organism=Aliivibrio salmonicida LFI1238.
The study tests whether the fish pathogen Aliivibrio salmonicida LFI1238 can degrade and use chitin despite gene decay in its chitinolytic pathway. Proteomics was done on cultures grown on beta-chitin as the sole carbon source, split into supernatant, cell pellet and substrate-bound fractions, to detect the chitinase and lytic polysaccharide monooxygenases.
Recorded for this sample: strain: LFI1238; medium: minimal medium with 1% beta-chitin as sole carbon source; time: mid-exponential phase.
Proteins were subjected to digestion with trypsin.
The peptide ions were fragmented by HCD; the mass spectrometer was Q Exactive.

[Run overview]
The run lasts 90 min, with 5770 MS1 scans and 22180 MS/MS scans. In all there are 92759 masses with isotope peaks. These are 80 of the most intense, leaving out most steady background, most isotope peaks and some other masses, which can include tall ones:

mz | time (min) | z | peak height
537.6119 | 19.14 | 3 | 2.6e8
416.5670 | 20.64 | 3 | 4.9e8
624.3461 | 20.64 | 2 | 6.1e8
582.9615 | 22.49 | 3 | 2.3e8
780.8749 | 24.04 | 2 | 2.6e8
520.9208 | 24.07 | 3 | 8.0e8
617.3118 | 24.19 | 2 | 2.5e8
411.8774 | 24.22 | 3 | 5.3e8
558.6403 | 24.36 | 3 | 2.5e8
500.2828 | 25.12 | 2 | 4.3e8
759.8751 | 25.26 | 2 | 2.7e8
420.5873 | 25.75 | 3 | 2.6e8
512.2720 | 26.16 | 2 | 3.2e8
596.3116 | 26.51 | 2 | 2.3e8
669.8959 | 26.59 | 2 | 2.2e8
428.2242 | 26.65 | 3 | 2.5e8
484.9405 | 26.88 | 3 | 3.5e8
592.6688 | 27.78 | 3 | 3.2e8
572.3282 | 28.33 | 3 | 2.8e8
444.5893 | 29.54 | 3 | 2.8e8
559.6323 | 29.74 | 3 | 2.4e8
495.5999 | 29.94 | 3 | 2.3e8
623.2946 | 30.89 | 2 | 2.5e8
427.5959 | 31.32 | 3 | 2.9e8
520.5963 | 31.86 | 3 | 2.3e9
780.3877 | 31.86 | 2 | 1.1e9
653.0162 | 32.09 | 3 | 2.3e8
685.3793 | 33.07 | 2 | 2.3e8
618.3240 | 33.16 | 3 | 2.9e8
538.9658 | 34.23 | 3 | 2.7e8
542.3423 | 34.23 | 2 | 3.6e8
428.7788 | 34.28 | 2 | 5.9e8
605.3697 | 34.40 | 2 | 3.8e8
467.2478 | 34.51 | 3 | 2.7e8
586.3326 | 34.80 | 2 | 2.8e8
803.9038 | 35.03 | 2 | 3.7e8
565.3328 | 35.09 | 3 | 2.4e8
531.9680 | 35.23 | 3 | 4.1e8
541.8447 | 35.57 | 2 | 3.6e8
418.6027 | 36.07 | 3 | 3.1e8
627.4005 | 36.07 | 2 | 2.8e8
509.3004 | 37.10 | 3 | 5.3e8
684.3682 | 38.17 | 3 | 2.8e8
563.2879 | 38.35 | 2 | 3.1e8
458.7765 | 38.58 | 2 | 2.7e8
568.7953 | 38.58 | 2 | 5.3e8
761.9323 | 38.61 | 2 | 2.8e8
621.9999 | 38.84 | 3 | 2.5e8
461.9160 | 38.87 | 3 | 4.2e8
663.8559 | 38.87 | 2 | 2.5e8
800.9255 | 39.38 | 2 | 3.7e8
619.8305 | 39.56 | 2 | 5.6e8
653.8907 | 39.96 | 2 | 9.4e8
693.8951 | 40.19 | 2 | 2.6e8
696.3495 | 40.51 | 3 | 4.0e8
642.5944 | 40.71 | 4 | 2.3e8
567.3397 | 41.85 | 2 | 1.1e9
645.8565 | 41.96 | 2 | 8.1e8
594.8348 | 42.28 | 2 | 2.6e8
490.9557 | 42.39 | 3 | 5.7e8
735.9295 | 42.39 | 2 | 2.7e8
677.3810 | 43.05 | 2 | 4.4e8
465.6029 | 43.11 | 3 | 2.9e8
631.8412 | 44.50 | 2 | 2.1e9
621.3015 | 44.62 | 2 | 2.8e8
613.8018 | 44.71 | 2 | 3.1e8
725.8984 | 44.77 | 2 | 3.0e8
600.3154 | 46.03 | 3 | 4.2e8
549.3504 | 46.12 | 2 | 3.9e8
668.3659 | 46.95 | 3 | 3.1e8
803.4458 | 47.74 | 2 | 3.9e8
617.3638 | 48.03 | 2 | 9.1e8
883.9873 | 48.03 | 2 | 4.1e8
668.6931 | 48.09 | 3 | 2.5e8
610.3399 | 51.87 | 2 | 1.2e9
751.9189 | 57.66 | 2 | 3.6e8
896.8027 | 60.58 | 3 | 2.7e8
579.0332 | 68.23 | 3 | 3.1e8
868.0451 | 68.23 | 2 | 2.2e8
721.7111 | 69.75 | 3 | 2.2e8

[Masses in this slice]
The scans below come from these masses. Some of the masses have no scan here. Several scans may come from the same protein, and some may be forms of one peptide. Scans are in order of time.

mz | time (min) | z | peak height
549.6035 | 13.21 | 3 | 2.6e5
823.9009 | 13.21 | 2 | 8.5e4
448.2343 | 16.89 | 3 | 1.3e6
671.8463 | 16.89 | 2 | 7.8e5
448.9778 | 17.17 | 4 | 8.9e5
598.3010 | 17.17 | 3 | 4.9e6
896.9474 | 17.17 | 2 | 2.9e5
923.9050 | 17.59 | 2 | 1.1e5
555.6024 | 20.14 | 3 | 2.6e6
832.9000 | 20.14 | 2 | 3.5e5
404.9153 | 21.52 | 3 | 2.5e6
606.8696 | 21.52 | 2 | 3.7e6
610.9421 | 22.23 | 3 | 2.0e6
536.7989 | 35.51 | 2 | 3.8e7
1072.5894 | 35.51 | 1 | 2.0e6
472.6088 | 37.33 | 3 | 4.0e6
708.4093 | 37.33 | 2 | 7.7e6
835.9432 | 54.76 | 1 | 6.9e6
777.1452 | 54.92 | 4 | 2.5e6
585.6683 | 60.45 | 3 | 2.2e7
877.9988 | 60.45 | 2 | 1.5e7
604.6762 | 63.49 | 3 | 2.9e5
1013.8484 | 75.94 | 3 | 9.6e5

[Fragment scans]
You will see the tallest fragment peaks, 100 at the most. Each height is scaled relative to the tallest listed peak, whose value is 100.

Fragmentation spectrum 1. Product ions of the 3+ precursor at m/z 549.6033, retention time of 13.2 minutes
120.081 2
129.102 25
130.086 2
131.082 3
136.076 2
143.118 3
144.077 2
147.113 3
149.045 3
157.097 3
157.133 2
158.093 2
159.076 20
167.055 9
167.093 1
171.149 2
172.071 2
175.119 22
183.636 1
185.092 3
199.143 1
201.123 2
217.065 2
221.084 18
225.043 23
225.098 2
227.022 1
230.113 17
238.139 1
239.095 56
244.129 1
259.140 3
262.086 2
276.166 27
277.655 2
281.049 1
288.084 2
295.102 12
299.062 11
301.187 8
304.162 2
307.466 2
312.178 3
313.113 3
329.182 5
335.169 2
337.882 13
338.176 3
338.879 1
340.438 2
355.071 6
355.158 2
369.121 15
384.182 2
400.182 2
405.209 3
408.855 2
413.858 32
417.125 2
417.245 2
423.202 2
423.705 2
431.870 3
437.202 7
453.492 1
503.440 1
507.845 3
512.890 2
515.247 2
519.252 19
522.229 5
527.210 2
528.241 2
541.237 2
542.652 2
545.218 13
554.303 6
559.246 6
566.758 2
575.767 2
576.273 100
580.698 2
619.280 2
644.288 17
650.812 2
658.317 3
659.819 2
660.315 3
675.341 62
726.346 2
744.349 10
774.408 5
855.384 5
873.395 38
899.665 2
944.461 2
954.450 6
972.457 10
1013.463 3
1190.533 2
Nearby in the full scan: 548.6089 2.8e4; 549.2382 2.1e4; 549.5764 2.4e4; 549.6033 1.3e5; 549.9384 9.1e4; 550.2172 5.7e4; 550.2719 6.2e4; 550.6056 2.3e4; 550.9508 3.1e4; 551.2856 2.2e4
Annotation: 129.102 (VG-CO internal), 131.082 (a2), 144.077 (GN-CO internal), 157.097 (VG internal), 158.093 (y1-NH3), 159.076 (b2), 171.149 (VV-CO internal), 172.071 (GN internal), 175.119 (y1), 199.143 (VV internal), 230.113 (b3), 244.129 (KD internal), 259.140 (y2-NH3), 276.166 (y2), 288.084 (DGD internal), 301.187 (a4), 329.182 (b4), 338.176 (y6²⁺), 400.182 (VGNE internal), 405.209 (y3), 417.125 (DGDE internal), 437.202 (b9²⁺), 519.252 (y4), 559.246 (y5-NH3), 576.273 (y5), 650.812 (y12-H2O²⁺), 658.317 (y6-NH3), 659.819 (y12²⁺), 660.315 (y12²⁺ 13C), 675.341 (y6), 726.346 (b8-H2O), 744.349 (b8), 774.408 (y7), 855.384 (b9-H2O), 873.395 (b9), 954.450 (b10-H2O), 972.457 (b10), 1190.533 (y11)
Possible sequences:
- TGAVKDGDEVVGNETR, probability 99%
From: Protein RecA (recA, B6ENH8)

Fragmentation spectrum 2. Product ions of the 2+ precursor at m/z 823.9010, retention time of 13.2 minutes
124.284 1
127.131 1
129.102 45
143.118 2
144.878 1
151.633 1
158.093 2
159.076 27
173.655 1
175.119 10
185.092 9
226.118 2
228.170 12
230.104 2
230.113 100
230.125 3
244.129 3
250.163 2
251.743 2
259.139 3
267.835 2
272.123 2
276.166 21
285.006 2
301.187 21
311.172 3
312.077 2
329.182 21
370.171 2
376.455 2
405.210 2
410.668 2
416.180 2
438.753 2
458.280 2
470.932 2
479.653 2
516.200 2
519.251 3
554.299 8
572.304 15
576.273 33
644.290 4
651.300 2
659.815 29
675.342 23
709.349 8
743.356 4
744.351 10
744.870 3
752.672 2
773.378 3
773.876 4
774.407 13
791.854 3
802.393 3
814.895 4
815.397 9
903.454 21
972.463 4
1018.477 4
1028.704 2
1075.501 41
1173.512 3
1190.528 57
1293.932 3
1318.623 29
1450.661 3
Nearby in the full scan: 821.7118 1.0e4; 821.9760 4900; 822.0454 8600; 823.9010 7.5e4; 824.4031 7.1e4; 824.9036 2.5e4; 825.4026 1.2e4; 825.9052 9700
The same neutral mass as scan 1, in a different charge state and at about the same time. The peaks in common include that scan's y2, y3, y4, y5, y6, y7, y11 and y12²⁺.
Annotation: 158.093 (y1-NH3), 159.076 (b2), 175.119 (y1), 228.170 (VK internal), 230.113 (b3), 244.129 (KD internal), 259.139 (y2-NH3), 276.166 (y2), 301.187 (a4), 311.172 (b4-H2O), 329.182 (b4), 405.210 (y3), 416.180 (KDGD internal), 519.251 (y4), 572.304 (b6), 576.273 (y5), 651.300 (y12-NH3²⁺), 659.815 (y12²⁺), 675.342 (y6), 709.349 (y13²⁺), 744.351 (b8), 744.870 (y14²⁺), 773.378 (y15²⁺), 773.876 (y15²⁺ 13C), 774.407 (y7), 814.895 (precursor-H2O²⁺), 903.454 (y8), 972.463 (b10), 1018.477 (y9), 1075.501 (y10), 1173.512 (y11-NH3), 1190.528 (y11), 1318.623 (y12)
Possible sequences:
- TGAVKDGDEVVGNETR, probability 99%
From: Protein RecA (recA, B6ENH8)

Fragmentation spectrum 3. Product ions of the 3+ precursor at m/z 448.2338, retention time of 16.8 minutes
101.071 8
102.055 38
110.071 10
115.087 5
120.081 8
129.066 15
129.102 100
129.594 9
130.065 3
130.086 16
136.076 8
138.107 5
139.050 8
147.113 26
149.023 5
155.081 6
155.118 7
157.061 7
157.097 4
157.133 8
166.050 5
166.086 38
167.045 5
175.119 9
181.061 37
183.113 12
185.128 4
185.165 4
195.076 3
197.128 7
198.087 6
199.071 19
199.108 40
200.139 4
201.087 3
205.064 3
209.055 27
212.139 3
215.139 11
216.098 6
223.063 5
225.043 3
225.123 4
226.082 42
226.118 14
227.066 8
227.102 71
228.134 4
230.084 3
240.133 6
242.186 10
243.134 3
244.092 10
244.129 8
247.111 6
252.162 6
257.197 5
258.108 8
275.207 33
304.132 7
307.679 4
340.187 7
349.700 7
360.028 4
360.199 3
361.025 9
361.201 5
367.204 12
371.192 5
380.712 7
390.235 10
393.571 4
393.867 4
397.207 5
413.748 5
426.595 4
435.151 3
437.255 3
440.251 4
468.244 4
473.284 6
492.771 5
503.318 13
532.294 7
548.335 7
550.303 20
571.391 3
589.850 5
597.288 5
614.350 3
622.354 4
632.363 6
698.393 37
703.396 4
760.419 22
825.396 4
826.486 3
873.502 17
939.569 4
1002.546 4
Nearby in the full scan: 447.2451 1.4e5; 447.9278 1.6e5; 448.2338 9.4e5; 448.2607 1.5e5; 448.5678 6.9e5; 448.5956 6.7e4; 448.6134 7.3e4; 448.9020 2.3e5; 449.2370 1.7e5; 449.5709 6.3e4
Annotation: 102.055 (a1), 129.102 (y1-H2O), 129.594 (y2-NH3²⁺), 130.086 (y1-NH3), 138.107 (y2²⁺), 147.113 (y1), 216.098 (a2), 226.082 (b2-H2O), 227.066 (b2-NH3), 244.092 (b2), 252.162 (y4²⁺), 257.197 (y2-H2O), 258.108 (GAE internal), 275.207 (y2), 307.679 (y5-H2O²⁺), 340.187 (PEI internal), 367.204 (y10³⁺), 371.192 (EIGA internal), 380.712 (y7²⁺), 390.235 (y3), 397.207 (PEIG internal), 437.255 (y8²⁺), 468.244 (PEIGA internal), 492.771 (y9-H2O²⁺), 503.318 (y4), 550.303 (y10²⁺), 597.288 (PEIGAE internal), 614.350 (y5-H2O), 632.363 (y5), 703.396 (y6), 760.419 (y7), 873.502 (y8), 1002.546 (y9)
Possible sequences:
- ENPEIGAELDKK, probability 99%
From: Protein RecA (recA, B6ENH8)
Looks chimeric with: VM[+15.9949]GVLKPQIQGR, 3+, precursor 447.93. Ions: 175.119 (y1), 247.111 (b2), 304.132 (b3), 360.199 (y3), 473.284 (y4), 698.393 (y6), 826.486 (y7), 939.569 (y8)

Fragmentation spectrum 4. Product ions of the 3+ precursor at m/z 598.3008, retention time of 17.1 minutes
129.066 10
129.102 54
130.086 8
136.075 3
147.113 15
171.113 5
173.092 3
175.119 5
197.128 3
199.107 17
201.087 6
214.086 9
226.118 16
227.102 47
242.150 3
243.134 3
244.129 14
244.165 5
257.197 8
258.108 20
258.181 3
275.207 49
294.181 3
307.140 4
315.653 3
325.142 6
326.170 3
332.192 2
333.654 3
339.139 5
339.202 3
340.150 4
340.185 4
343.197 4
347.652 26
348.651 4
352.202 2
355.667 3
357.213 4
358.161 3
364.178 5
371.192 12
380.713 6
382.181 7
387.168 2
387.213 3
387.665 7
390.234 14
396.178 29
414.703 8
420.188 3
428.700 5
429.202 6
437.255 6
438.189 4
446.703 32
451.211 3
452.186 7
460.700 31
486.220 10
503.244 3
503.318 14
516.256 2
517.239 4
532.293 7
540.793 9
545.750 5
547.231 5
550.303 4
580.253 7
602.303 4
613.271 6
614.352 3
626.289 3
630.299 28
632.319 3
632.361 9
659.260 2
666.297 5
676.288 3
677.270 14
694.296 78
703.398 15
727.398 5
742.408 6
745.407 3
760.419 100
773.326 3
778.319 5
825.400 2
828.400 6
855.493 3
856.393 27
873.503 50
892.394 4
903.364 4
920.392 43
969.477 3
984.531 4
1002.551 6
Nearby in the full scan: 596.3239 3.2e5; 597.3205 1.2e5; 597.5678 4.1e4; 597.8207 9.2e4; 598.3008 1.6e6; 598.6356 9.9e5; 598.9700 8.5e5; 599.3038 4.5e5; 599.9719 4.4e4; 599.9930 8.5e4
Against scan 3, this peptide measures about 450.20 Da heavier. Shared peaks include scan 3's y5, y6, y7, y7²⁺, y8, y8²⁺, y9 and y10²⁺. Moved by the same mass: scan 3's b2 to 694.296 (b5 here).
Annotation: 129.066 (GA internal), 129.102 (y1-H2O), 130.086 (y1-NH3), 147.113 (y1), 171.113 (IG internal), 173.092 (AE-CO internal), 199.107 (PE-CO internal), 201.087 (AE internal), 227.102 (PE internal), 242.150 (IGA internal), 243.134 (EI internal), 244.129 (DK internal), 257.197 (y2-H2O), 258.108 (GAE internal), 258.181 (y2-NH3), 275.207 (y2), 339.139 (b5-NH3²⁺), 340.150 (ELD-H2O internal), 340.185 (PEI internal), 343.197 (y6-H2O²⁺), 347.652 (b5²⁺), 352.202 (y6²⁺), 357.213 (LDK internal), 358.161 (ELD internal), 371.192 (EIGA internal), 380.713 (y7²⁺), 387.213 (b3-CH4SO), 387.665 (b6-NH3²⁺), 390.234 (y3), 396.178 (b6²⁺), 437.255 (y8²⁺), 451.211 (b3), 452.186 (b7-NH3²⁺), 460.700 (b7²⁺), 503.318 (y4), 516.256 (b4-CH4SO), 517.239 (b8²⁺), 545.750 (b9²⁺), 547.231 (M[+15.9949]REN internal), 550.303 (y10²⁺), 580.253 (b4), 614.352 (y5-H2O), 630.299 (b5-CH4SO), 632.361 (y5), 666.297 (a5), 676.288 (b5-H2O), 677.270 (b5-NH3), 694.296 (b5), 703.398 (y6), 742.408 (y7-H2O), 760.419 (y7), 855.493 (y8-H2O), 856.393 (b7-CH4SO), 873.503 (y8), 892.394 (a7), 903.364 (b7-NH3), 920.392 (b7), 969.477 (b8-CH4SO), 984.531 (y9-H2O), 1002.551 (y9)
Possible sequences:
- FM[+15.9949]RENPEIGAELDKK, probability 99%
From: Protein RecA (recA, B6ENH8)

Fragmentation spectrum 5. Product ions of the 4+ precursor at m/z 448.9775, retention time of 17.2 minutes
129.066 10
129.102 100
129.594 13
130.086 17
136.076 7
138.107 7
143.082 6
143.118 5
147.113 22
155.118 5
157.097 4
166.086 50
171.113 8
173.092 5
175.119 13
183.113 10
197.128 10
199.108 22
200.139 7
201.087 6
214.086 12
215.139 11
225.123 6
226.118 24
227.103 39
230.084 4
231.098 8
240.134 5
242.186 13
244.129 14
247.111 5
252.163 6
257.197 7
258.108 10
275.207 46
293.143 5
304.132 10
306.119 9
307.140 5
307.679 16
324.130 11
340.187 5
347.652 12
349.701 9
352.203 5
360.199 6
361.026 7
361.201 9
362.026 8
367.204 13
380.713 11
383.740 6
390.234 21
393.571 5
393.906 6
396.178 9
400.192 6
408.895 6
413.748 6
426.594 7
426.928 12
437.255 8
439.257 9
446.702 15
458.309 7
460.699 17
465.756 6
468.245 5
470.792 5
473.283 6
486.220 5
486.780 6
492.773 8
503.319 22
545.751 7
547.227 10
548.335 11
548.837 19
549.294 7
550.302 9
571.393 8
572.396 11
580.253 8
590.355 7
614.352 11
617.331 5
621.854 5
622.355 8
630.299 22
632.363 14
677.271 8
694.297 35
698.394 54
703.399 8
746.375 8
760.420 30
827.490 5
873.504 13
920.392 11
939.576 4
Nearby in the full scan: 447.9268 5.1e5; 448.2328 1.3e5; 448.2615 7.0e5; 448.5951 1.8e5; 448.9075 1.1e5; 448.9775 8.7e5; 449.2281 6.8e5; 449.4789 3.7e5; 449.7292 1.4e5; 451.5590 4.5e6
Same neutral mass as scan 4, at another charge and at about the same time. Recurring here: scan 4's y5, y6, y6²⁺, y7, y7²⁺, y8, y8²⁺ and y10²⁺.
Annotation: 129.102 (y1-H2O), 129.594 (y2-NH3²⁺), 130.086 (y1-NH3), 138.107 (y2²⁺), 147.113 (y1), 252.163 (y4²⁺), 257.197 (y2-H2O), 258.108 (GAE internal), 275.207 (y2), 307.679 (y5-H2O²⁺), 340.187 (PEI internal), 347.652 (b5²⁺), 352.203 (y6²⁺), 367.204 (y10³⁺), 380.713 (y7²⁺), 390.234 (y3), 396.178 (b6²⁺), 400.192 (REN internal), 437.255 (y8²⁺), 460.699 (b7²⁺), 468.245 (PEIGA internal), 492.773 (y9-H2O²⁺), 503.319 (y4), 545.751 (b9²⁺), 547.227 (M[+15.9949]REN internal), 550.302 (y10²⁺), 580.253 (b4), 614.352 (y5-H2O), 630.299 (b5-CH4SO), 632.363 (y5), 677.271 (b5-NH3), 694.297 (b5), 703.399 (y6), 760.420 (y7), 873.504 (y8), 920.392 (b7)
Possible sequences:
- FM[+15.9949]RENPEIGAELDKK, probability 99%
From: Protein RecA (recA, B6ENH8)
Looks chimeric with: VM[+15.9949]GVLKPQIQGR, 3+, precursor 447.93. Ions: 175.119 (y1), 247.111 (b2), 304.132 (b3), 360.199 (y3), 473.283 (y4), 698.394 (y6), 939.576 (y8)

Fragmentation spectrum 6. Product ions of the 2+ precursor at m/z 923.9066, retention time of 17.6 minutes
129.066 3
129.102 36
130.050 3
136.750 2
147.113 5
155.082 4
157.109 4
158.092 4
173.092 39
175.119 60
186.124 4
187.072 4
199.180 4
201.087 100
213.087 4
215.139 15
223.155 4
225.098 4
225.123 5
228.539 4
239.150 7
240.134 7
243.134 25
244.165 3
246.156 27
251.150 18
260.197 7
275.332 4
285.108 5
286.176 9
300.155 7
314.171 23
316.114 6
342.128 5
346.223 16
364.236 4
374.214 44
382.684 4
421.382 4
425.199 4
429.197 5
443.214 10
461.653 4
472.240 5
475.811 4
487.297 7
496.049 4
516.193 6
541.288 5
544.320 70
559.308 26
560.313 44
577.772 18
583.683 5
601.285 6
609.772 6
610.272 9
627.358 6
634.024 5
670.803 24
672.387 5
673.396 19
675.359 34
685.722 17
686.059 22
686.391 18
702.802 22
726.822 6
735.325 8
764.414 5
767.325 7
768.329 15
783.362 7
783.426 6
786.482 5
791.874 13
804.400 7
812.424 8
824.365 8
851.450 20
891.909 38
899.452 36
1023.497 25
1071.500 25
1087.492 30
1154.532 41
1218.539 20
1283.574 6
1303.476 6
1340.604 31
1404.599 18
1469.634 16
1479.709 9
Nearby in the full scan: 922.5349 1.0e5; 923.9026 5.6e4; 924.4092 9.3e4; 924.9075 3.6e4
Annotation: 157.109 (y1-H2O), 158.092 (y1-NH3), 173.092 (a2), 175.119 (y1), 187.072 (EG internal), 201.087 (b2), 215.139 (EI-CO internal), 225.098 (SH internal), 225.123 (EI-H2O internal), 243.134 (EI internal), 246.156 (y2), 286.176 (a3), 300.155 (IEG internal), 314.171 (b3), 316.114 (EGE internal), 374.214 (y3), 425.199 (b4-H2O), 429.197 (EIEG internal), 443.214 (b4), 487.297 (y4), 544.320 (y5), 577.772 (y11-CH4SO²⁺), 609.772 (y11²⁺), 610.272 (y11²⁺ 13C), 670.803 (y13-CH4SO²⁺), 675.359 (y6), 702.802 (y13²⁺), 735.325 (y14-CH4SO²⁺), 767.325 (y14²⁺), 812.424 (y7), 891.909 (precursor-CH4SO²⁺), 899.452 (y8), 1071.500 (y10), 1154.532 (y11-CH4SO), 1218.539 (y11), 1283.574 (y12-CH4SO), 1340.604 (y13-CH4SO), 1404.599 (y13), 1469.634 (y14-CH4SO)
Possible sequences:
- AEIEGEM[+15.9949]GDSHMGLQAR, probability 99%
From: Protein RecA (recA, B6ENH8)

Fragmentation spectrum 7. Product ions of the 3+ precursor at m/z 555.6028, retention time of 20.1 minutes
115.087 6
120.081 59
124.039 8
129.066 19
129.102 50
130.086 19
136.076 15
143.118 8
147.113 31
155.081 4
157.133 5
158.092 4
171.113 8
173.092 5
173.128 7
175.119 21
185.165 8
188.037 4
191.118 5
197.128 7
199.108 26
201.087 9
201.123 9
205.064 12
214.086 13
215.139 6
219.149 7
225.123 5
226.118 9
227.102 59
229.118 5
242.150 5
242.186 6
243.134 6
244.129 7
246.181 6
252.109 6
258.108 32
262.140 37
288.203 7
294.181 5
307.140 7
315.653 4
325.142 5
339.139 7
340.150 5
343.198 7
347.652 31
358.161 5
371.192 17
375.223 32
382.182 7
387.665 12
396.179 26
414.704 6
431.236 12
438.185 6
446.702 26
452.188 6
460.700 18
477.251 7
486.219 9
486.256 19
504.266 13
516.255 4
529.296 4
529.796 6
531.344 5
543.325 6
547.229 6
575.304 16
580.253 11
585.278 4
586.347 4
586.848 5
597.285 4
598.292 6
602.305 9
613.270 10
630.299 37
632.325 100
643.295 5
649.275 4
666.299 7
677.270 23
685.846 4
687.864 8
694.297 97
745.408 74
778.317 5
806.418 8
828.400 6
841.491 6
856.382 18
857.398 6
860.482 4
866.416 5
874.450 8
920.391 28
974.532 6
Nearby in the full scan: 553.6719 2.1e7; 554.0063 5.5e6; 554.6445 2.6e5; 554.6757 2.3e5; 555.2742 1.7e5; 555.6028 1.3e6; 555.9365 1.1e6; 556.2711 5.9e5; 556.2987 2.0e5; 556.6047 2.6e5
Against scan 4, the neutral mass is about 128.09 Da lighter. Shared peaks include scan 4's b4, b5, b5²⁺, b6²⁺, b7, b7²⁺ and y1. Shifted by that mass: that scan's y3 to 262.140 (y2 here), y4 to 375.223 (y3 here), y5 to 504.266 (y4 here), y6 to 575.304 (y5 here), y7 to 632.325 (y6 here).
Annotation: 120.081 (imm F), 129.066 (GA internal), 129.102 (y1-H2O), 130.086 (y1-NH3), 143.118 (IG-CO internal), 147.113 (y1), 171.113 (IG internal), 173.092 (AE-CO internal), 199.108 (PE-CO internal), 201.087 (AE internal), 201.123 (LD-CO internal), 215.139 (EI-CO internal), 225.123 (EI-H2O internal), 227.102 (PE internal), 229.118 (LD internal), 242.150 (IGA internal), 243.134 (EI internal), 244.129 (y2-H2O), 258.108 (GAE internal), 262.140 (y2), 339.139 (b5-NH3²⁺), 340.150 (ELD-H2O internal), 347.652 (b5²⁺), 358.161 (ELD internal), 371.192 (EIGA internal), 375.223 (y3), 387.665 (b6-NH3²⁺), 396.179 (b6²⁺), 452.188 (b7-NH3²⁺), 460.700 (b7²⁺), 477.251 (y9-H2O²⁺), 486.256 (y9²⁺), 504.266 (y4), 516.255 (b4-CH4SO), 547.229 (M[+15.9949]REN internal), 575.304 (y5), 580.253 (b4), 597.285 (PEIGAE internal), 630.299 (b5-CH4SO), 632.325 (y6), 666.299 (a5), 677.270 (b5-NH3), 685.846 (y12²⁺), 694.297 (b5), 745.408 (y7), 874.450 (y8), 920.391 (b7)
Possible sequences:
- FM[+15.9949]RENPEIGAELDK, probability 99%
From: Protein RecA (recA, B6ENH8)

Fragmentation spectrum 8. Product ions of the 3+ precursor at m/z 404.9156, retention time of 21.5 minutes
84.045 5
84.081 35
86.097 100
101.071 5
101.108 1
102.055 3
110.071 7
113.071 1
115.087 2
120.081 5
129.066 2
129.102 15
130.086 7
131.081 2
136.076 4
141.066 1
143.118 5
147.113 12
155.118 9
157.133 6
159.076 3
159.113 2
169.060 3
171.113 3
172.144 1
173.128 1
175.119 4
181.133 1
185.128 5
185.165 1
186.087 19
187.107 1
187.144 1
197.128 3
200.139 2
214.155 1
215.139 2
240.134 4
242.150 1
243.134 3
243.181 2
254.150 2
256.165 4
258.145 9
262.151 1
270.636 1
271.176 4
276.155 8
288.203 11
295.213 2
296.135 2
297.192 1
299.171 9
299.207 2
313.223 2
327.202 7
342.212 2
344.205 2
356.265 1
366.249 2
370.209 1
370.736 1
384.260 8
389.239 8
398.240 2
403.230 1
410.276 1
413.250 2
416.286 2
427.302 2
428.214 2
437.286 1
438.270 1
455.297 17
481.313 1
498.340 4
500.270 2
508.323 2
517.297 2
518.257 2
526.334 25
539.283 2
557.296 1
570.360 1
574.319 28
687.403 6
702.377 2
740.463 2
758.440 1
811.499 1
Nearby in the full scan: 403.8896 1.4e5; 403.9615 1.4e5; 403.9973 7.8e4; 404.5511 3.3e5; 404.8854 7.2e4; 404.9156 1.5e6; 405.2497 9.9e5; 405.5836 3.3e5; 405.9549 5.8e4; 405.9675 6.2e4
Annotation: 84.045 (imm E-H2O), 84.081 (imm K-NH3), 86.097 (imm L/I), 101.071 (imm Q), 101.108 (a1), 102.055 (imm E), 129.102 (y1-H2O), 130.086 (y1-NH3), 143.118 (LG-CO internal), 147.113 (y1), 157.133 (AL-CO internal), 171.113 (LG internal), 172.144 (a2), 185.128 (AL internal), 186.087 (GQ internal), 200.139 (b2), 214.155 (QI-CO internal), 215.139 (IE-CO internal), 242.150 (QI internal), 243.134 (IE internal), 256.165 (ALA internal), 258.145 (y2-H2O), 276.155 (y2), 295.213 (b3-H2O), 299.171 (LGQ internal), 313.223 (b3), 327.202 (ALAA internal), 344.205 (y6²⁺), 356.265 (a4), 366.249 (b4-H2O), 370.209 (ALGQ internal), 384.260 (b4), 389.239 (y3), 427.302 (a5), 428.214 (GQIE internal), 437.286 (b5-H2O), 438.270 (b5-NH3), 455.297 (b5), 498.340 (a6), 500.270 (y4-NH3), 508.323 (b6-H2O), 517.297 (y4), 526.334 (b6), 557.296 (y5-NH3), 574.319 (y5), 687.403 (y6), 758.440 (y7)
Possible sequences:
- KALAAALGQIEK, probability 99%
From: Protein RecA (recA, B6ENH8)

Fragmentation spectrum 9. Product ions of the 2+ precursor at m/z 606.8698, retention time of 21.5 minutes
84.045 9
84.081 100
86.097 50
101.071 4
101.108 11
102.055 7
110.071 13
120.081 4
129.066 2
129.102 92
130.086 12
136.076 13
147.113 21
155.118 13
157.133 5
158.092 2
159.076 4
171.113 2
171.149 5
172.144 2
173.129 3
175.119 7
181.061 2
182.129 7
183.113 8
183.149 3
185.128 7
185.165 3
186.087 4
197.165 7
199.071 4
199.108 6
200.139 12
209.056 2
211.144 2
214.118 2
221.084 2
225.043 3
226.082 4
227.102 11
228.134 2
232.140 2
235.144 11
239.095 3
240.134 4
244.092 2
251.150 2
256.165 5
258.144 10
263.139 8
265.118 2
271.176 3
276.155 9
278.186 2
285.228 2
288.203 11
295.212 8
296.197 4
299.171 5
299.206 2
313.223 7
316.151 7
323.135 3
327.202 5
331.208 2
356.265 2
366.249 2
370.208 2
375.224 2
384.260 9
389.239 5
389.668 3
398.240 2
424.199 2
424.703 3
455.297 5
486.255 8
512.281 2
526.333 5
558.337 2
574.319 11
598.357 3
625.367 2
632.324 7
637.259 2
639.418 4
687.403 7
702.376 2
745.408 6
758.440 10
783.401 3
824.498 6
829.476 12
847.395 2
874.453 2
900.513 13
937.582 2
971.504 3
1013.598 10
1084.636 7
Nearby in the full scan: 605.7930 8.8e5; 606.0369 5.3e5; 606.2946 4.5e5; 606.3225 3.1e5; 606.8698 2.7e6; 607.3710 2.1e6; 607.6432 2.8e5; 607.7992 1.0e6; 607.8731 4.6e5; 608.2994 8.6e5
The same neutral mass as scan 8, at another charge and at about the same time. The peaks in common include scan 8's b5, b6, y1, y2, y3, y5, y6 and y7.
Annotation: 84.045 (imm E-H2O), 84.081 (imm K-NH3), 86.097 (imm L/I), 101.071 (imm Q), 101.108 (a1), 102.055 (imm E), 129.102 (y1-H2O), 130.086 (y1-NH3), 147.113 (y1), 172.144 (a2), 182.129 (b2-H2O), 183.113 (b2-NH3), 200.139 (b2), 214.118 (AAA internal), 256.165 (ALA internal), 258.144 (y2-H2O), 276.155 (y2), 285.228 (a3), 295.212 (b3-H2O), 296.197 (b3-NH3), 299.171 (LGQ internal), 313.223 (b3), 327.202 (ALAA internal), 356.265 (a4), 366.249 (b4-H2O), 370.208 (ALGQ internal), 384.260 (b4), 389.239 (y3), 455.297 (b5), 526.333 (b6), 574.319 (y5), 598.357 (precursor-NH3²⁺), 639.418 (b7), 687.403 (y6), 758.440 (y7), 824.498 (b9), 829.476 (y8), 900.513 (y9), 937.582 (b10), 1013.598 (y10), 1084.636 (y11)
Possible sequences:
- KALAAALGQIEK, probability 99%
From: Protein RecA (recA, B6ENH8)

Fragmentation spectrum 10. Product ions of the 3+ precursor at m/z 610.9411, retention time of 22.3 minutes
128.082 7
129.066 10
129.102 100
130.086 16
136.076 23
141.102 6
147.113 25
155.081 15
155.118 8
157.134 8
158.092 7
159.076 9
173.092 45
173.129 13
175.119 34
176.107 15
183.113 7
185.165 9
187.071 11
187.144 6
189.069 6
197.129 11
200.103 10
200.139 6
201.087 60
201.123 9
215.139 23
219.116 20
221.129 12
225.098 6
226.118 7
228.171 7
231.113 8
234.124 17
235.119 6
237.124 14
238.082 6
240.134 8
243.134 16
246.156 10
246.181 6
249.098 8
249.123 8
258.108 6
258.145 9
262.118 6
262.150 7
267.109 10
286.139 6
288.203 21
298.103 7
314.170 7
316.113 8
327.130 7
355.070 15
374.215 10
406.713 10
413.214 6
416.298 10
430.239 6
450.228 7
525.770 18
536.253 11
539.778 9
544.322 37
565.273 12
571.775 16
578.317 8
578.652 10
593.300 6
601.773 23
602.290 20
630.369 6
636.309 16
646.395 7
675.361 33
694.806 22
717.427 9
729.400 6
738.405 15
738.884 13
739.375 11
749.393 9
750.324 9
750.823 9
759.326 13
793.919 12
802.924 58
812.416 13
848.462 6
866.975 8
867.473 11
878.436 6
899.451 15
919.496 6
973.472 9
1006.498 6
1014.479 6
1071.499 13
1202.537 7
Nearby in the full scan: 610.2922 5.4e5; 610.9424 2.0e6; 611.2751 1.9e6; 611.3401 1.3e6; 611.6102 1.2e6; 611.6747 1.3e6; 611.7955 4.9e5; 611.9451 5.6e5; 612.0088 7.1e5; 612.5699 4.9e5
Compared with scan 6, this peptide measures about 16.00 Da lighter. Recurring here: scan 6's y1, y2, y3, y5, y6, y7, y8 and y10. Moved by the same mass, divided by the ion's charge: scan 6's y11 to 1202.537, y11²⁺ to 601.773, y13²⁺ to 694.806, y14²⁺ to 759.326.
Annotation: 158.092 (y1-NH3), 173.092 (a2), 175.119 (y1), 201.087 (b2), 246.156 (y2), 298.103 (EGE-H2O internal), 314.170 (b3), 316.113 (EGE internal), 374.215 (y3), 406.713 (y7²⁺), 450.228 (y8²⁺), 536.253 (y10²⁺), 544.322 (y5), 601.773 (y11²⁺), 675.361 (y6), 694.806 (y13²⁺), 750.324 (y14-H2O²⁺), 750.823 (y14-H2O²⁺ 13C), 759.326 (y14²⁺), 812.416 (y7), 899.451 (y8), 1014.479 (y9), 1071.499 (y10), 1202.537 (y11)
Possible sequences:
- AEIEGEMGDSHMGLQAR, probability 99%
From: Protein RecA (recA, B6ENH8)

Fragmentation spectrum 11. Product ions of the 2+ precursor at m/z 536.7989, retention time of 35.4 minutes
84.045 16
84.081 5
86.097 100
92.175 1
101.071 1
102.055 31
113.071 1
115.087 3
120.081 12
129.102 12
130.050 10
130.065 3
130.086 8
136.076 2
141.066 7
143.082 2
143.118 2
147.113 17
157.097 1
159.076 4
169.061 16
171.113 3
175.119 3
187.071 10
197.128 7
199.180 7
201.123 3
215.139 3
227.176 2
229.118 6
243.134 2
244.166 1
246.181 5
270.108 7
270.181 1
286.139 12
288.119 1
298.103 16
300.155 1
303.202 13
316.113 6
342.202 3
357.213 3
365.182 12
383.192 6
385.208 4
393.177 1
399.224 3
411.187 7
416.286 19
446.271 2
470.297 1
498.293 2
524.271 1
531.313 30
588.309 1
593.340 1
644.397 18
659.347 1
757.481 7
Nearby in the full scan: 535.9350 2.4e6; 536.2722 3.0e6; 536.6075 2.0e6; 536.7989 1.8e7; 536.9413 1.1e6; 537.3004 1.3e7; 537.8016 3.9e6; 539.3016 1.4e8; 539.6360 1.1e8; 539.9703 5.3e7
Annotation: 84.045 (imm E-H2O), 84.081 (imm K-NH3), 86.097 (imm L/I), 102.055 (a1), 129.102 (y1-H2O), 130.086 (y1-NH3), 143.118 (LG-CO internal), 147.113 (y1), 157.097 (GV internal), 159.076 (a2), 169.061 (b2-H2O), 171.113 (LG internal), 187.071 (b2), 199.180 (LI-CO internal), 201.123 (ID-CO internal), 215.139 (EL-CO internal), 227.176 (LI internal), 229.118 (ID internal), 243.134 (EL internal), 246.181 (y2), 270.181 (LGV internal), 286.139 (DLG internal), 288.119 (a3), 298.103 (b3-H2O), 300.155 (GEL internal), 303.202 (y3), 316.113 (b3), 342.202 (LID internal), 385.208 (DLGV internal), 399.224 (IDLG internal), 411.187 (b4-H2O), 416.286 (y4), 524.271 (b5-H2O), 531.313 (y5), 644.397 (y6), 757.481 (y7)
Possible sequences:
- EGELIDLGVK, probability 99%
From: Protein RecA (recA, B6ENH8)

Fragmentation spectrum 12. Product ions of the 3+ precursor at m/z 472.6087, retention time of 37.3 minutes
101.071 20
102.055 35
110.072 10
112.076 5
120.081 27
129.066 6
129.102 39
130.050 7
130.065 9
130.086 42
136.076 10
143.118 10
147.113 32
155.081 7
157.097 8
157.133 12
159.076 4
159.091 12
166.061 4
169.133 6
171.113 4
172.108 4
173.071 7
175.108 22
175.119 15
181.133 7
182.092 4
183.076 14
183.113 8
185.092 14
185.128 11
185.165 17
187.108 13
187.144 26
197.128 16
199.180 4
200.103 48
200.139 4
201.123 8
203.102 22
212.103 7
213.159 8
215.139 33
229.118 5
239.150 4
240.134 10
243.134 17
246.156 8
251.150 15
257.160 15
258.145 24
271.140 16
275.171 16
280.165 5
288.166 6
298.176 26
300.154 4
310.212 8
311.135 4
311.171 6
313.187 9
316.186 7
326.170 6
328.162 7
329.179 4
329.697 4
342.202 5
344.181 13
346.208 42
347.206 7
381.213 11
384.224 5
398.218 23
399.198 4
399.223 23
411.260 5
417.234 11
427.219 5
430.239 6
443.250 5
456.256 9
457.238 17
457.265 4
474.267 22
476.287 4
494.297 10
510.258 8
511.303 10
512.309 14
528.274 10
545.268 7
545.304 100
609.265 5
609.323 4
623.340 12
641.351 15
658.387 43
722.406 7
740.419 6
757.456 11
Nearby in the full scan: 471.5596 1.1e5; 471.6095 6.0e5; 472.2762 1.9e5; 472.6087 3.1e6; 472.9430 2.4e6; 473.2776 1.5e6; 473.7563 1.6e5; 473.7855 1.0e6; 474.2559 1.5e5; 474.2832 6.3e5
Annotation: 101.071 (imm Q), 102.055 (imm E), 129.102 (y1-H2O), 130.086 (y1-NH3), 147.113 (y1), 175.108 (a2), 185.092 (b2-H2O), 203.102 (b2), 257.160 (y2-H2O), 258.145 (y2-NH3), 271.140 (AQA internal), 275.171 (y2), 298.176 (b3-H2O), 313.187 (IAQ internal), 316.186 (b3), 326.170 (TLE-H2O internal), 328.162 (QAQ internal), 329.179 (y3-NH3), 329.697 (y6²⁺), 342.202 (LEV internal), 344.181 (TLE internal), 346.208 (y3), 384.224 (IAQA internal), 399.198 (AQAQ internal), 399.223 (b4-H2O), 417.234 (b4), 443.250 (TLEV internal), 456.256 (y4-H2O), 457.238 (y4-NH3), 457.265 (LTLE internal), 474.267 (y4), 512.309 (b5-H2O), 528.274 (y5-NH3), 545.304 (y5), 641.351 (b6-H2O), 658.387 (y6), 740.419 (b7-H2O), 757.456 (y7)
Possible sequences:
- TTLTLEVIAQAQK, probability 99%
From: Protein RecA (recA, B6ENH8)

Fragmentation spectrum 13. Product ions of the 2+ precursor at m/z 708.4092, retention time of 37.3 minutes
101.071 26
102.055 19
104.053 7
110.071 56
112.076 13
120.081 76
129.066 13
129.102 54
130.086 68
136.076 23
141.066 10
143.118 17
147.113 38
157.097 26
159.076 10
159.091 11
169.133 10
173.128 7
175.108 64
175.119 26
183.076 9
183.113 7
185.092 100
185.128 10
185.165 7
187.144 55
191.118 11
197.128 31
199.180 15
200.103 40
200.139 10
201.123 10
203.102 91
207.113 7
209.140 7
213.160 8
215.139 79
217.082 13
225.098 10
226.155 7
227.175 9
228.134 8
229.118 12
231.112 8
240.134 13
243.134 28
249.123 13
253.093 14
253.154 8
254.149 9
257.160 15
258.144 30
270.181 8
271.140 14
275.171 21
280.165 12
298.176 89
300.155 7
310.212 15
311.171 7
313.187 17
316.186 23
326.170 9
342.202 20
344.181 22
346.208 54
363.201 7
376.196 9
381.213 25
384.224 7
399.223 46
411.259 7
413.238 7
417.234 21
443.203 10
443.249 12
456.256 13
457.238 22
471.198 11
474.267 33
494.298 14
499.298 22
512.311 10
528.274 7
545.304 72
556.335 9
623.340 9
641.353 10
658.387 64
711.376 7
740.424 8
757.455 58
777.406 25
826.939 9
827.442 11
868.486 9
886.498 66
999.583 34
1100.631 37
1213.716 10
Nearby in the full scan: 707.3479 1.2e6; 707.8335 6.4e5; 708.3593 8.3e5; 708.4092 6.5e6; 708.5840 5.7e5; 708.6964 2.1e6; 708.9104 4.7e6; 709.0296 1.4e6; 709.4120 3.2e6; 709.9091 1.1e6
The same neutral mass as scan 12, at another charge and at about the same time. Recurring here: scan 12's b4, y1, y2, y3, y4, y5, y6 and y7.
Annotation: 101.071 (imm Q), 102.055 (imm E), 129.102 (y1-H2O), 130.086 (y1-NH3), 147.113 (y1), 175.108 (a2), 185.092 (b2-H2O), 185.128 (IA internal), 185.165 (VI-CO internal), 187.144 (TL-CO internal), 197.128 (TL-H2O internal), 200.103 (AQ internal), 201.123 (EV-CO internal), 203.102 (b2), 213.160 (VI internal), 215.139 (TL internal), 229.118 (EV internal), 243.134 (LE internal), 257.160 (y2-H2O), 258.144 (y2-NH3), 271.140 (AQA internal), 275.171 (y2), 298.176 (b3-H2O), 313.187 (IAQ internal), 316.186 (b3), 326.170 (TLE-H2O internal), 342.202 (LEV internal), 344.181 (TLE internal), 346.208 (y3), 384.224 (IAQA internal), 399.223 (b4-H2O), 413.238 (EVIA internal), 417.234 (b4), 443.249 (TLEV internal), 456.256 (y4-H2O), 457.238 (y4-NH3), 474.267 (y4), 512.311 (b5-H2O), 528.274 (y5-NH3), 545.304 (y5), 641.353 (b6-H2O), 658.387 (y6), 740.424 (b7-H2O), 757.455 (y7), 868.486 (y8-H2O), 886.498 (y8), 999.583 (y9), 1100.631 (y10), 1213.716 (y11)
Possible sequences:
- TTLTLEVIAQAQK, probability 99%
From: Protein RecA (recA, B6ENH8)

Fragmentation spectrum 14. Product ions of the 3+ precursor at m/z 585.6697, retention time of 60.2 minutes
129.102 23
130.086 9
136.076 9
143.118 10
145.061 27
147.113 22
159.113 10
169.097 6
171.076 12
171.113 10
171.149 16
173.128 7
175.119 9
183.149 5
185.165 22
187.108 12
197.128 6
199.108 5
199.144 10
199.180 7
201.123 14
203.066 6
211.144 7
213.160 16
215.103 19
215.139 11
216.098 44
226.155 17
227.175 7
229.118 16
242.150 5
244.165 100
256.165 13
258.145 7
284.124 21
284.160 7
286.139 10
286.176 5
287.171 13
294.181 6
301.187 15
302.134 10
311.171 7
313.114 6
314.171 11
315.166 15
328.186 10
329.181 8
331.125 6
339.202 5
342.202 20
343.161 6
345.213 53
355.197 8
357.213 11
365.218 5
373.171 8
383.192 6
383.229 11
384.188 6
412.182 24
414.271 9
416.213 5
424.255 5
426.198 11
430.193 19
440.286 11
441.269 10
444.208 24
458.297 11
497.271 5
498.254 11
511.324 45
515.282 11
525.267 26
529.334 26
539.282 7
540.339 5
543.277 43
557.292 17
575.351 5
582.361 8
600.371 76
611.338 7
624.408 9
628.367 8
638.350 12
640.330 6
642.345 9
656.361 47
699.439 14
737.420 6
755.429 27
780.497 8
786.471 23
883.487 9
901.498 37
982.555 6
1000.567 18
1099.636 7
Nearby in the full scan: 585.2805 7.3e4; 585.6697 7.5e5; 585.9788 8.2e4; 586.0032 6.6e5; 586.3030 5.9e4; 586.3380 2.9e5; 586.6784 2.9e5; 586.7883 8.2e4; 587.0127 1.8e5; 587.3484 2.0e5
Annotation: 129.102 (y1-H2O), 130.086 (y1-NH3), 143.118 (AV-CO internal), 145.061 (b2), 147.113 (y1), 159.113 (SV-CO internal), 169.097 (SV-H2O internal), 171.113 (AV internal), 171.149 (VV-CO internal), 185.165 (IV-CO internal), 187.108 (SV internal), 197.128 (LT-H2O internal), 199.108 (TP internal), 199.144 (VV internal), 199.180 (LI-CO internal), 201.123 (DL-CO internal), 203.066 (DS internal), 213.160 (IV internal), 215.103 (VD internal), 215.139 (LT internal), 216.098 (b3), 226.155 (y2-H2O), 227.175 (LI internal), 229.118 (DL internal), 242.150 (VAA internal), 244.165 (y2), 256.165 (y5-H2O²⁺), 258.145 (SVA internal), 284.124 (VDS-H2O internal), 286.139 (AVD internal), 286.176 (ALT internal), 287.171 (a4), 302.134 (VDS internal), 314.171 (VVD internal), 315.166 (b4), 328.186 (y3-NH3), 329.181 (SVAA internal), 342.202 (DLI internal), 343.161 (GAVD internal), 345.213 (y3), 357.213 (AALT internal), 373.171 (DSVA internal), 383.229 (ALTP internal), 412.182 (b5-H2O), 430.193 (b5), 440.286 (y4-H2O), 441.269 (y4-NH3), 458.297 (y4), 511.324 (y5-H2O), 515.282 (a6), 525.267 (b6-H2O), 529.334 (y5), 543.277 (b6), 582.361 (y6-H2O), 600.371 (y6), 628.367 (a7), 638.350 (b7-H2O), 656.361 (b7), 699.439 (y7), 737.420 (b8-H2O), 755.429 (b8), 786.471 (y8), 883.487 (y9-H2O), 901.498 (y9), 982.555 (y10-H2O), 1000.567 (y10), 1099.636 (y11)
Possible sequences:
- SGAVDLIVVDSVAALTPK, probability 99%
From: Protein RecA (recA, B6ENH8)

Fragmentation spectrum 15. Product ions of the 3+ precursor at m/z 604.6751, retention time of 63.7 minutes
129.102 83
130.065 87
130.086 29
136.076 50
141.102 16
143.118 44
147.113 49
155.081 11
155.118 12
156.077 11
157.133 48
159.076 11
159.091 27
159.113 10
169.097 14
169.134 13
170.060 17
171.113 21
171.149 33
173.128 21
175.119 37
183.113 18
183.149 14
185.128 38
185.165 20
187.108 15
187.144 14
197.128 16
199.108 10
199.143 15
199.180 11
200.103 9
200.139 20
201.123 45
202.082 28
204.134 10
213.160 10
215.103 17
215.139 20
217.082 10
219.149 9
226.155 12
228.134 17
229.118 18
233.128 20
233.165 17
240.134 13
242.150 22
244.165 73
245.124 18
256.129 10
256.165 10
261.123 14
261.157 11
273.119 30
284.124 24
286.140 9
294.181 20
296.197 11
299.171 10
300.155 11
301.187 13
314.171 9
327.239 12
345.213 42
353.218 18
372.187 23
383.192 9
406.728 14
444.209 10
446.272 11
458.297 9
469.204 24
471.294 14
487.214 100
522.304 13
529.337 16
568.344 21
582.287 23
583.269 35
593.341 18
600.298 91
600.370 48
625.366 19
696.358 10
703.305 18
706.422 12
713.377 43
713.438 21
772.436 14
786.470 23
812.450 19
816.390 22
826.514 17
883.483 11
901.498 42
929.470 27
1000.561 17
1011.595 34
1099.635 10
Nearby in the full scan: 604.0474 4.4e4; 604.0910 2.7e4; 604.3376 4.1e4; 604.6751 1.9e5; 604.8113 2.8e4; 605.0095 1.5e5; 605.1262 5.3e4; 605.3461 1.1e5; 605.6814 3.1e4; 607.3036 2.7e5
Relative to scan 14, the neutral mass is about 57.02 Da heavier. Recurring here: that scan's y3, y4, y5, y6, y8, y9, y10 and y11. Shifted by that mass: that scan's b2 to 202.082, b3 to 273.119, b4 to 372.187, b5 to 487.214, b6 to 600.298.
Annotation: 129.102 (y1-H2O), 130.086 (y1-NH3), 147.113 (y1), 202.082 (b2), 226.155 (y2-H2O), 228.134 (GAV internal), 242.150 (VAA internal), 244.165 (y2), 245.124 (a3), 256.165 (y5-H2O²⁺), 273.119 (b3), 286.140 (AVD internal), 314.171 (VVD internal), 345.213 (y3), 372.187 (b4), 458.297 (y4), 469.204 (b5-H2O), 487.214 (b5), 529.337 (y5), 582.287 (b6-H2O), 600.298 (b6), 600.370 (y6), 713.377 (b7), 786.470 (y8), 812.450 (b8), 883.483 (y9-H2O), 901.498 (y9), 1000.561 (y10), 1099.635 (y11)
Possible sequences:
- [+57.0215]-SGAVDLIVVDSVAALTPK, probability 55%
- something else, probability 45%
From: Protein RecA (recA, B6ENH8), if the peptide is right

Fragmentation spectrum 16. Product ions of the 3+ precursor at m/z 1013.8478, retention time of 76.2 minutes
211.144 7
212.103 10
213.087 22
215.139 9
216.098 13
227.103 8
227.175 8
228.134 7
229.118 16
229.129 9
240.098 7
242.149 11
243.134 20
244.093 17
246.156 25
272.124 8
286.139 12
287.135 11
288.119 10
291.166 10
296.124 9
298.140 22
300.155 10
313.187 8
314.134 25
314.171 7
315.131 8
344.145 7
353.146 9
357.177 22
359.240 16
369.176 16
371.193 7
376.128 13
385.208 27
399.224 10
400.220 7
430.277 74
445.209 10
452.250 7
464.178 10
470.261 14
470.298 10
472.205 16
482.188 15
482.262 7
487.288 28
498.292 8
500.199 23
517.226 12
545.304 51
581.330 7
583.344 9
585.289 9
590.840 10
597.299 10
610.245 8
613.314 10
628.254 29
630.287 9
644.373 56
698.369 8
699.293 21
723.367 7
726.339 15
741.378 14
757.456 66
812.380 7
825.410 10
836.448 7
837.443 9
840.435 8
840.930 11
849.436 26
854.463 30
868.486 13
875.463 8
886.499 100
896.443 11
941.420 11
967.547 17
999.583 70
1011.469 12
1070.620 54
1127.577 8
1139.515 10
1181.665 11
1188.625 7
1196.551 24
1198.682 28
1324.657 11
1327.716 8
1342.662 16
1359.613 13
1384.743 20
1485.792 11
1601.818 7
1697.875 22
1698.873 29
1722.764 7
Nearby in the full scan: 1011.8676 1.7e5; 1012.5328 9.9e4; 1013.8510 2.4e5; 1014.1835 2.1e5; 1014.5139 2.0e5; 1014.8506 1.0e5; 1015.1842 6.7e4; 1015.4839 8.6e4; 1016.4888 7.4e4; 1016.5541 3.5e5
Annotation: 213.087 (PD internal), 215.139 (LE-CO internal), 216.098 (SQ internal), 227.175 (LL internal), 229.118 (DI internal), 229.129 (y2-NH3), 242.149 (QL internal), 243.134 (LE internal), 244.093 (DQ internal), 246.156 (y2), 272.124 (GVD internal), 286.139 (VDA internal), 288.119 (TGE internal), 296.124 (PDT-H2O internal), 300.155 (DAL internal), 313.187 (QAL internal), 314.134 (PDT internal), 314.171 (ALE internal), 315.131 (GEQ internal), 344.145 (DID internal), 357.177 (IDQ internal), 359.240 (y3), 371.193 (DALA internal), 376.128 (C[+57.0215]SQ internal), 385.208 (b4), 399.224 (IVDA internal), 430.277 (y4), 470.261 (IDQL internal), 470.298 (a5), 472.205 (DIDQ internal), 498.292 (b5), 500.199 (PDTGE internal), 545.304 (y5), 590.840 (y11-H2O²⁺), 613.314 (b6), 628.254 (PDTGEQ internal), 644.373 (y6), 723.367 (b7-H2O), 741.378 (b7), 757.456 (y7), 836.448 (b8-H2O), 837.443 (b8-NH3), 840.435 (y16-H2O²⁺), 840.930 (y16-NH3²⁺), 849.436 (y16²⁺), 854.463 (b8), 868.486 (y8-H2O), 886.499 (y8), 967.547 (b9), 999.583 (y9), 1070.620 (y10), 1127.577 (b10), 1198.682 (y11), 1324.657 (b12-H2O), 1327.716 (y12), 1342.662 (b12), 1384.743 (y13), 1485.792 (y14), 1697.875 (y16), 1698.873 (y16 13C)
Possible sequences:
- LGVDIDQLLC[+57.0215]SQPDTGEQALEIVDALAR, probability 99%
From: Protein RecA (recA, B6ENH8)

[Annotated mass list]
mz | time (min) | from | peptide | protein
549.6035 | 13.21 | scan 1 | TGAVKDGDEVVGNETR | recA
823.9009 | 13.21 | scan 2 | TGAVKDGDEVVGNETR | recA
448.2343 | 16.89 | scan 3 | ENPEIGAELDKK | recA
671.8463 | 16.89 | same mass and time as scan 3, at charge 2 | ENPEIGAELDKK | recA
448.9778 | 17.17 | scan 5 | FM[+15.9949]RENPEIGAELDKK | recA
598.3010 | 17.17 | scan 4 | FM[+15.9949]RENPEIGAELDKK | recA
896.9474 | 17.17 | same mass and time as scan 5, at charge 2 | FM[+15.9949]RENPEIGAELDKK | recA
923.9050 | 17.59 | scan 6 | AEIEGEM[+15.9949]GDSHMGLQAR | recA
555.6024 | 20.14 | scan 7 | FM[+15.9949]RENPEIGAELDK | recA
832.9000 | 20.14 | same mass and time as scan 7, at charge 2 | FM[+15.9949]RENPEIGAELDK | recA
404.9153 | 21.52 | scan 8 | KALAAALGQIEK | recA
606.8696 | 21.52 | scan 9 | KALAAALGQIEK | recA
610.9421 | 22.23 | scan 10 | AEIEGEMGDSHMGLQAR | recA
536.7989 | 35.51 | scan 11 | EGELIDLGVK | recA
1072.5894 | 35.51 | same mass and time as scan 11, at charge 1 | EGELIDLGVK | recA
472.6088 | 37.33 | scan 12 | TTLTLEVIAQAQK | recA
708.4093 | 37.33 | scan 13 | TTLTLEVIAQAQK | recA
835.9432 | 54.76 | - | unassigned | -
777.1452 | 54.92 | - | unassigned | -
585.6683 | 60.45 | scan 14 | SGAVDLIVVDSVAALTPK | recA
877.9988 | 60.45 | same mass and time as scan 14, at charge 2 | SGAVDLIVVDSVAALTPK | recA
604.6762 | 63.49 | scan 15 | [+57.0215]-SGAVDLIVVDSVAALTPK (uncertain) | recA, if the peptide is right
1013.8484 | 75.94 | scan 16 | LGVDIDQLLC[+57.0215]SQPDTGEQALEIVDALAR | recA

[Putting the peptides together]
- Scans 1, 2, 3, 4, 5, 6, 7, 8, 9, 10, 11, 12, 13, 14 and 16: 10 peptides of Protein RecA (recA, B6ENH8). These scans cover residues 7-18, 72-84, 106-168, 227-242, 270-279 and 307-321 of its 347 residues. Scan 15 may belong here too.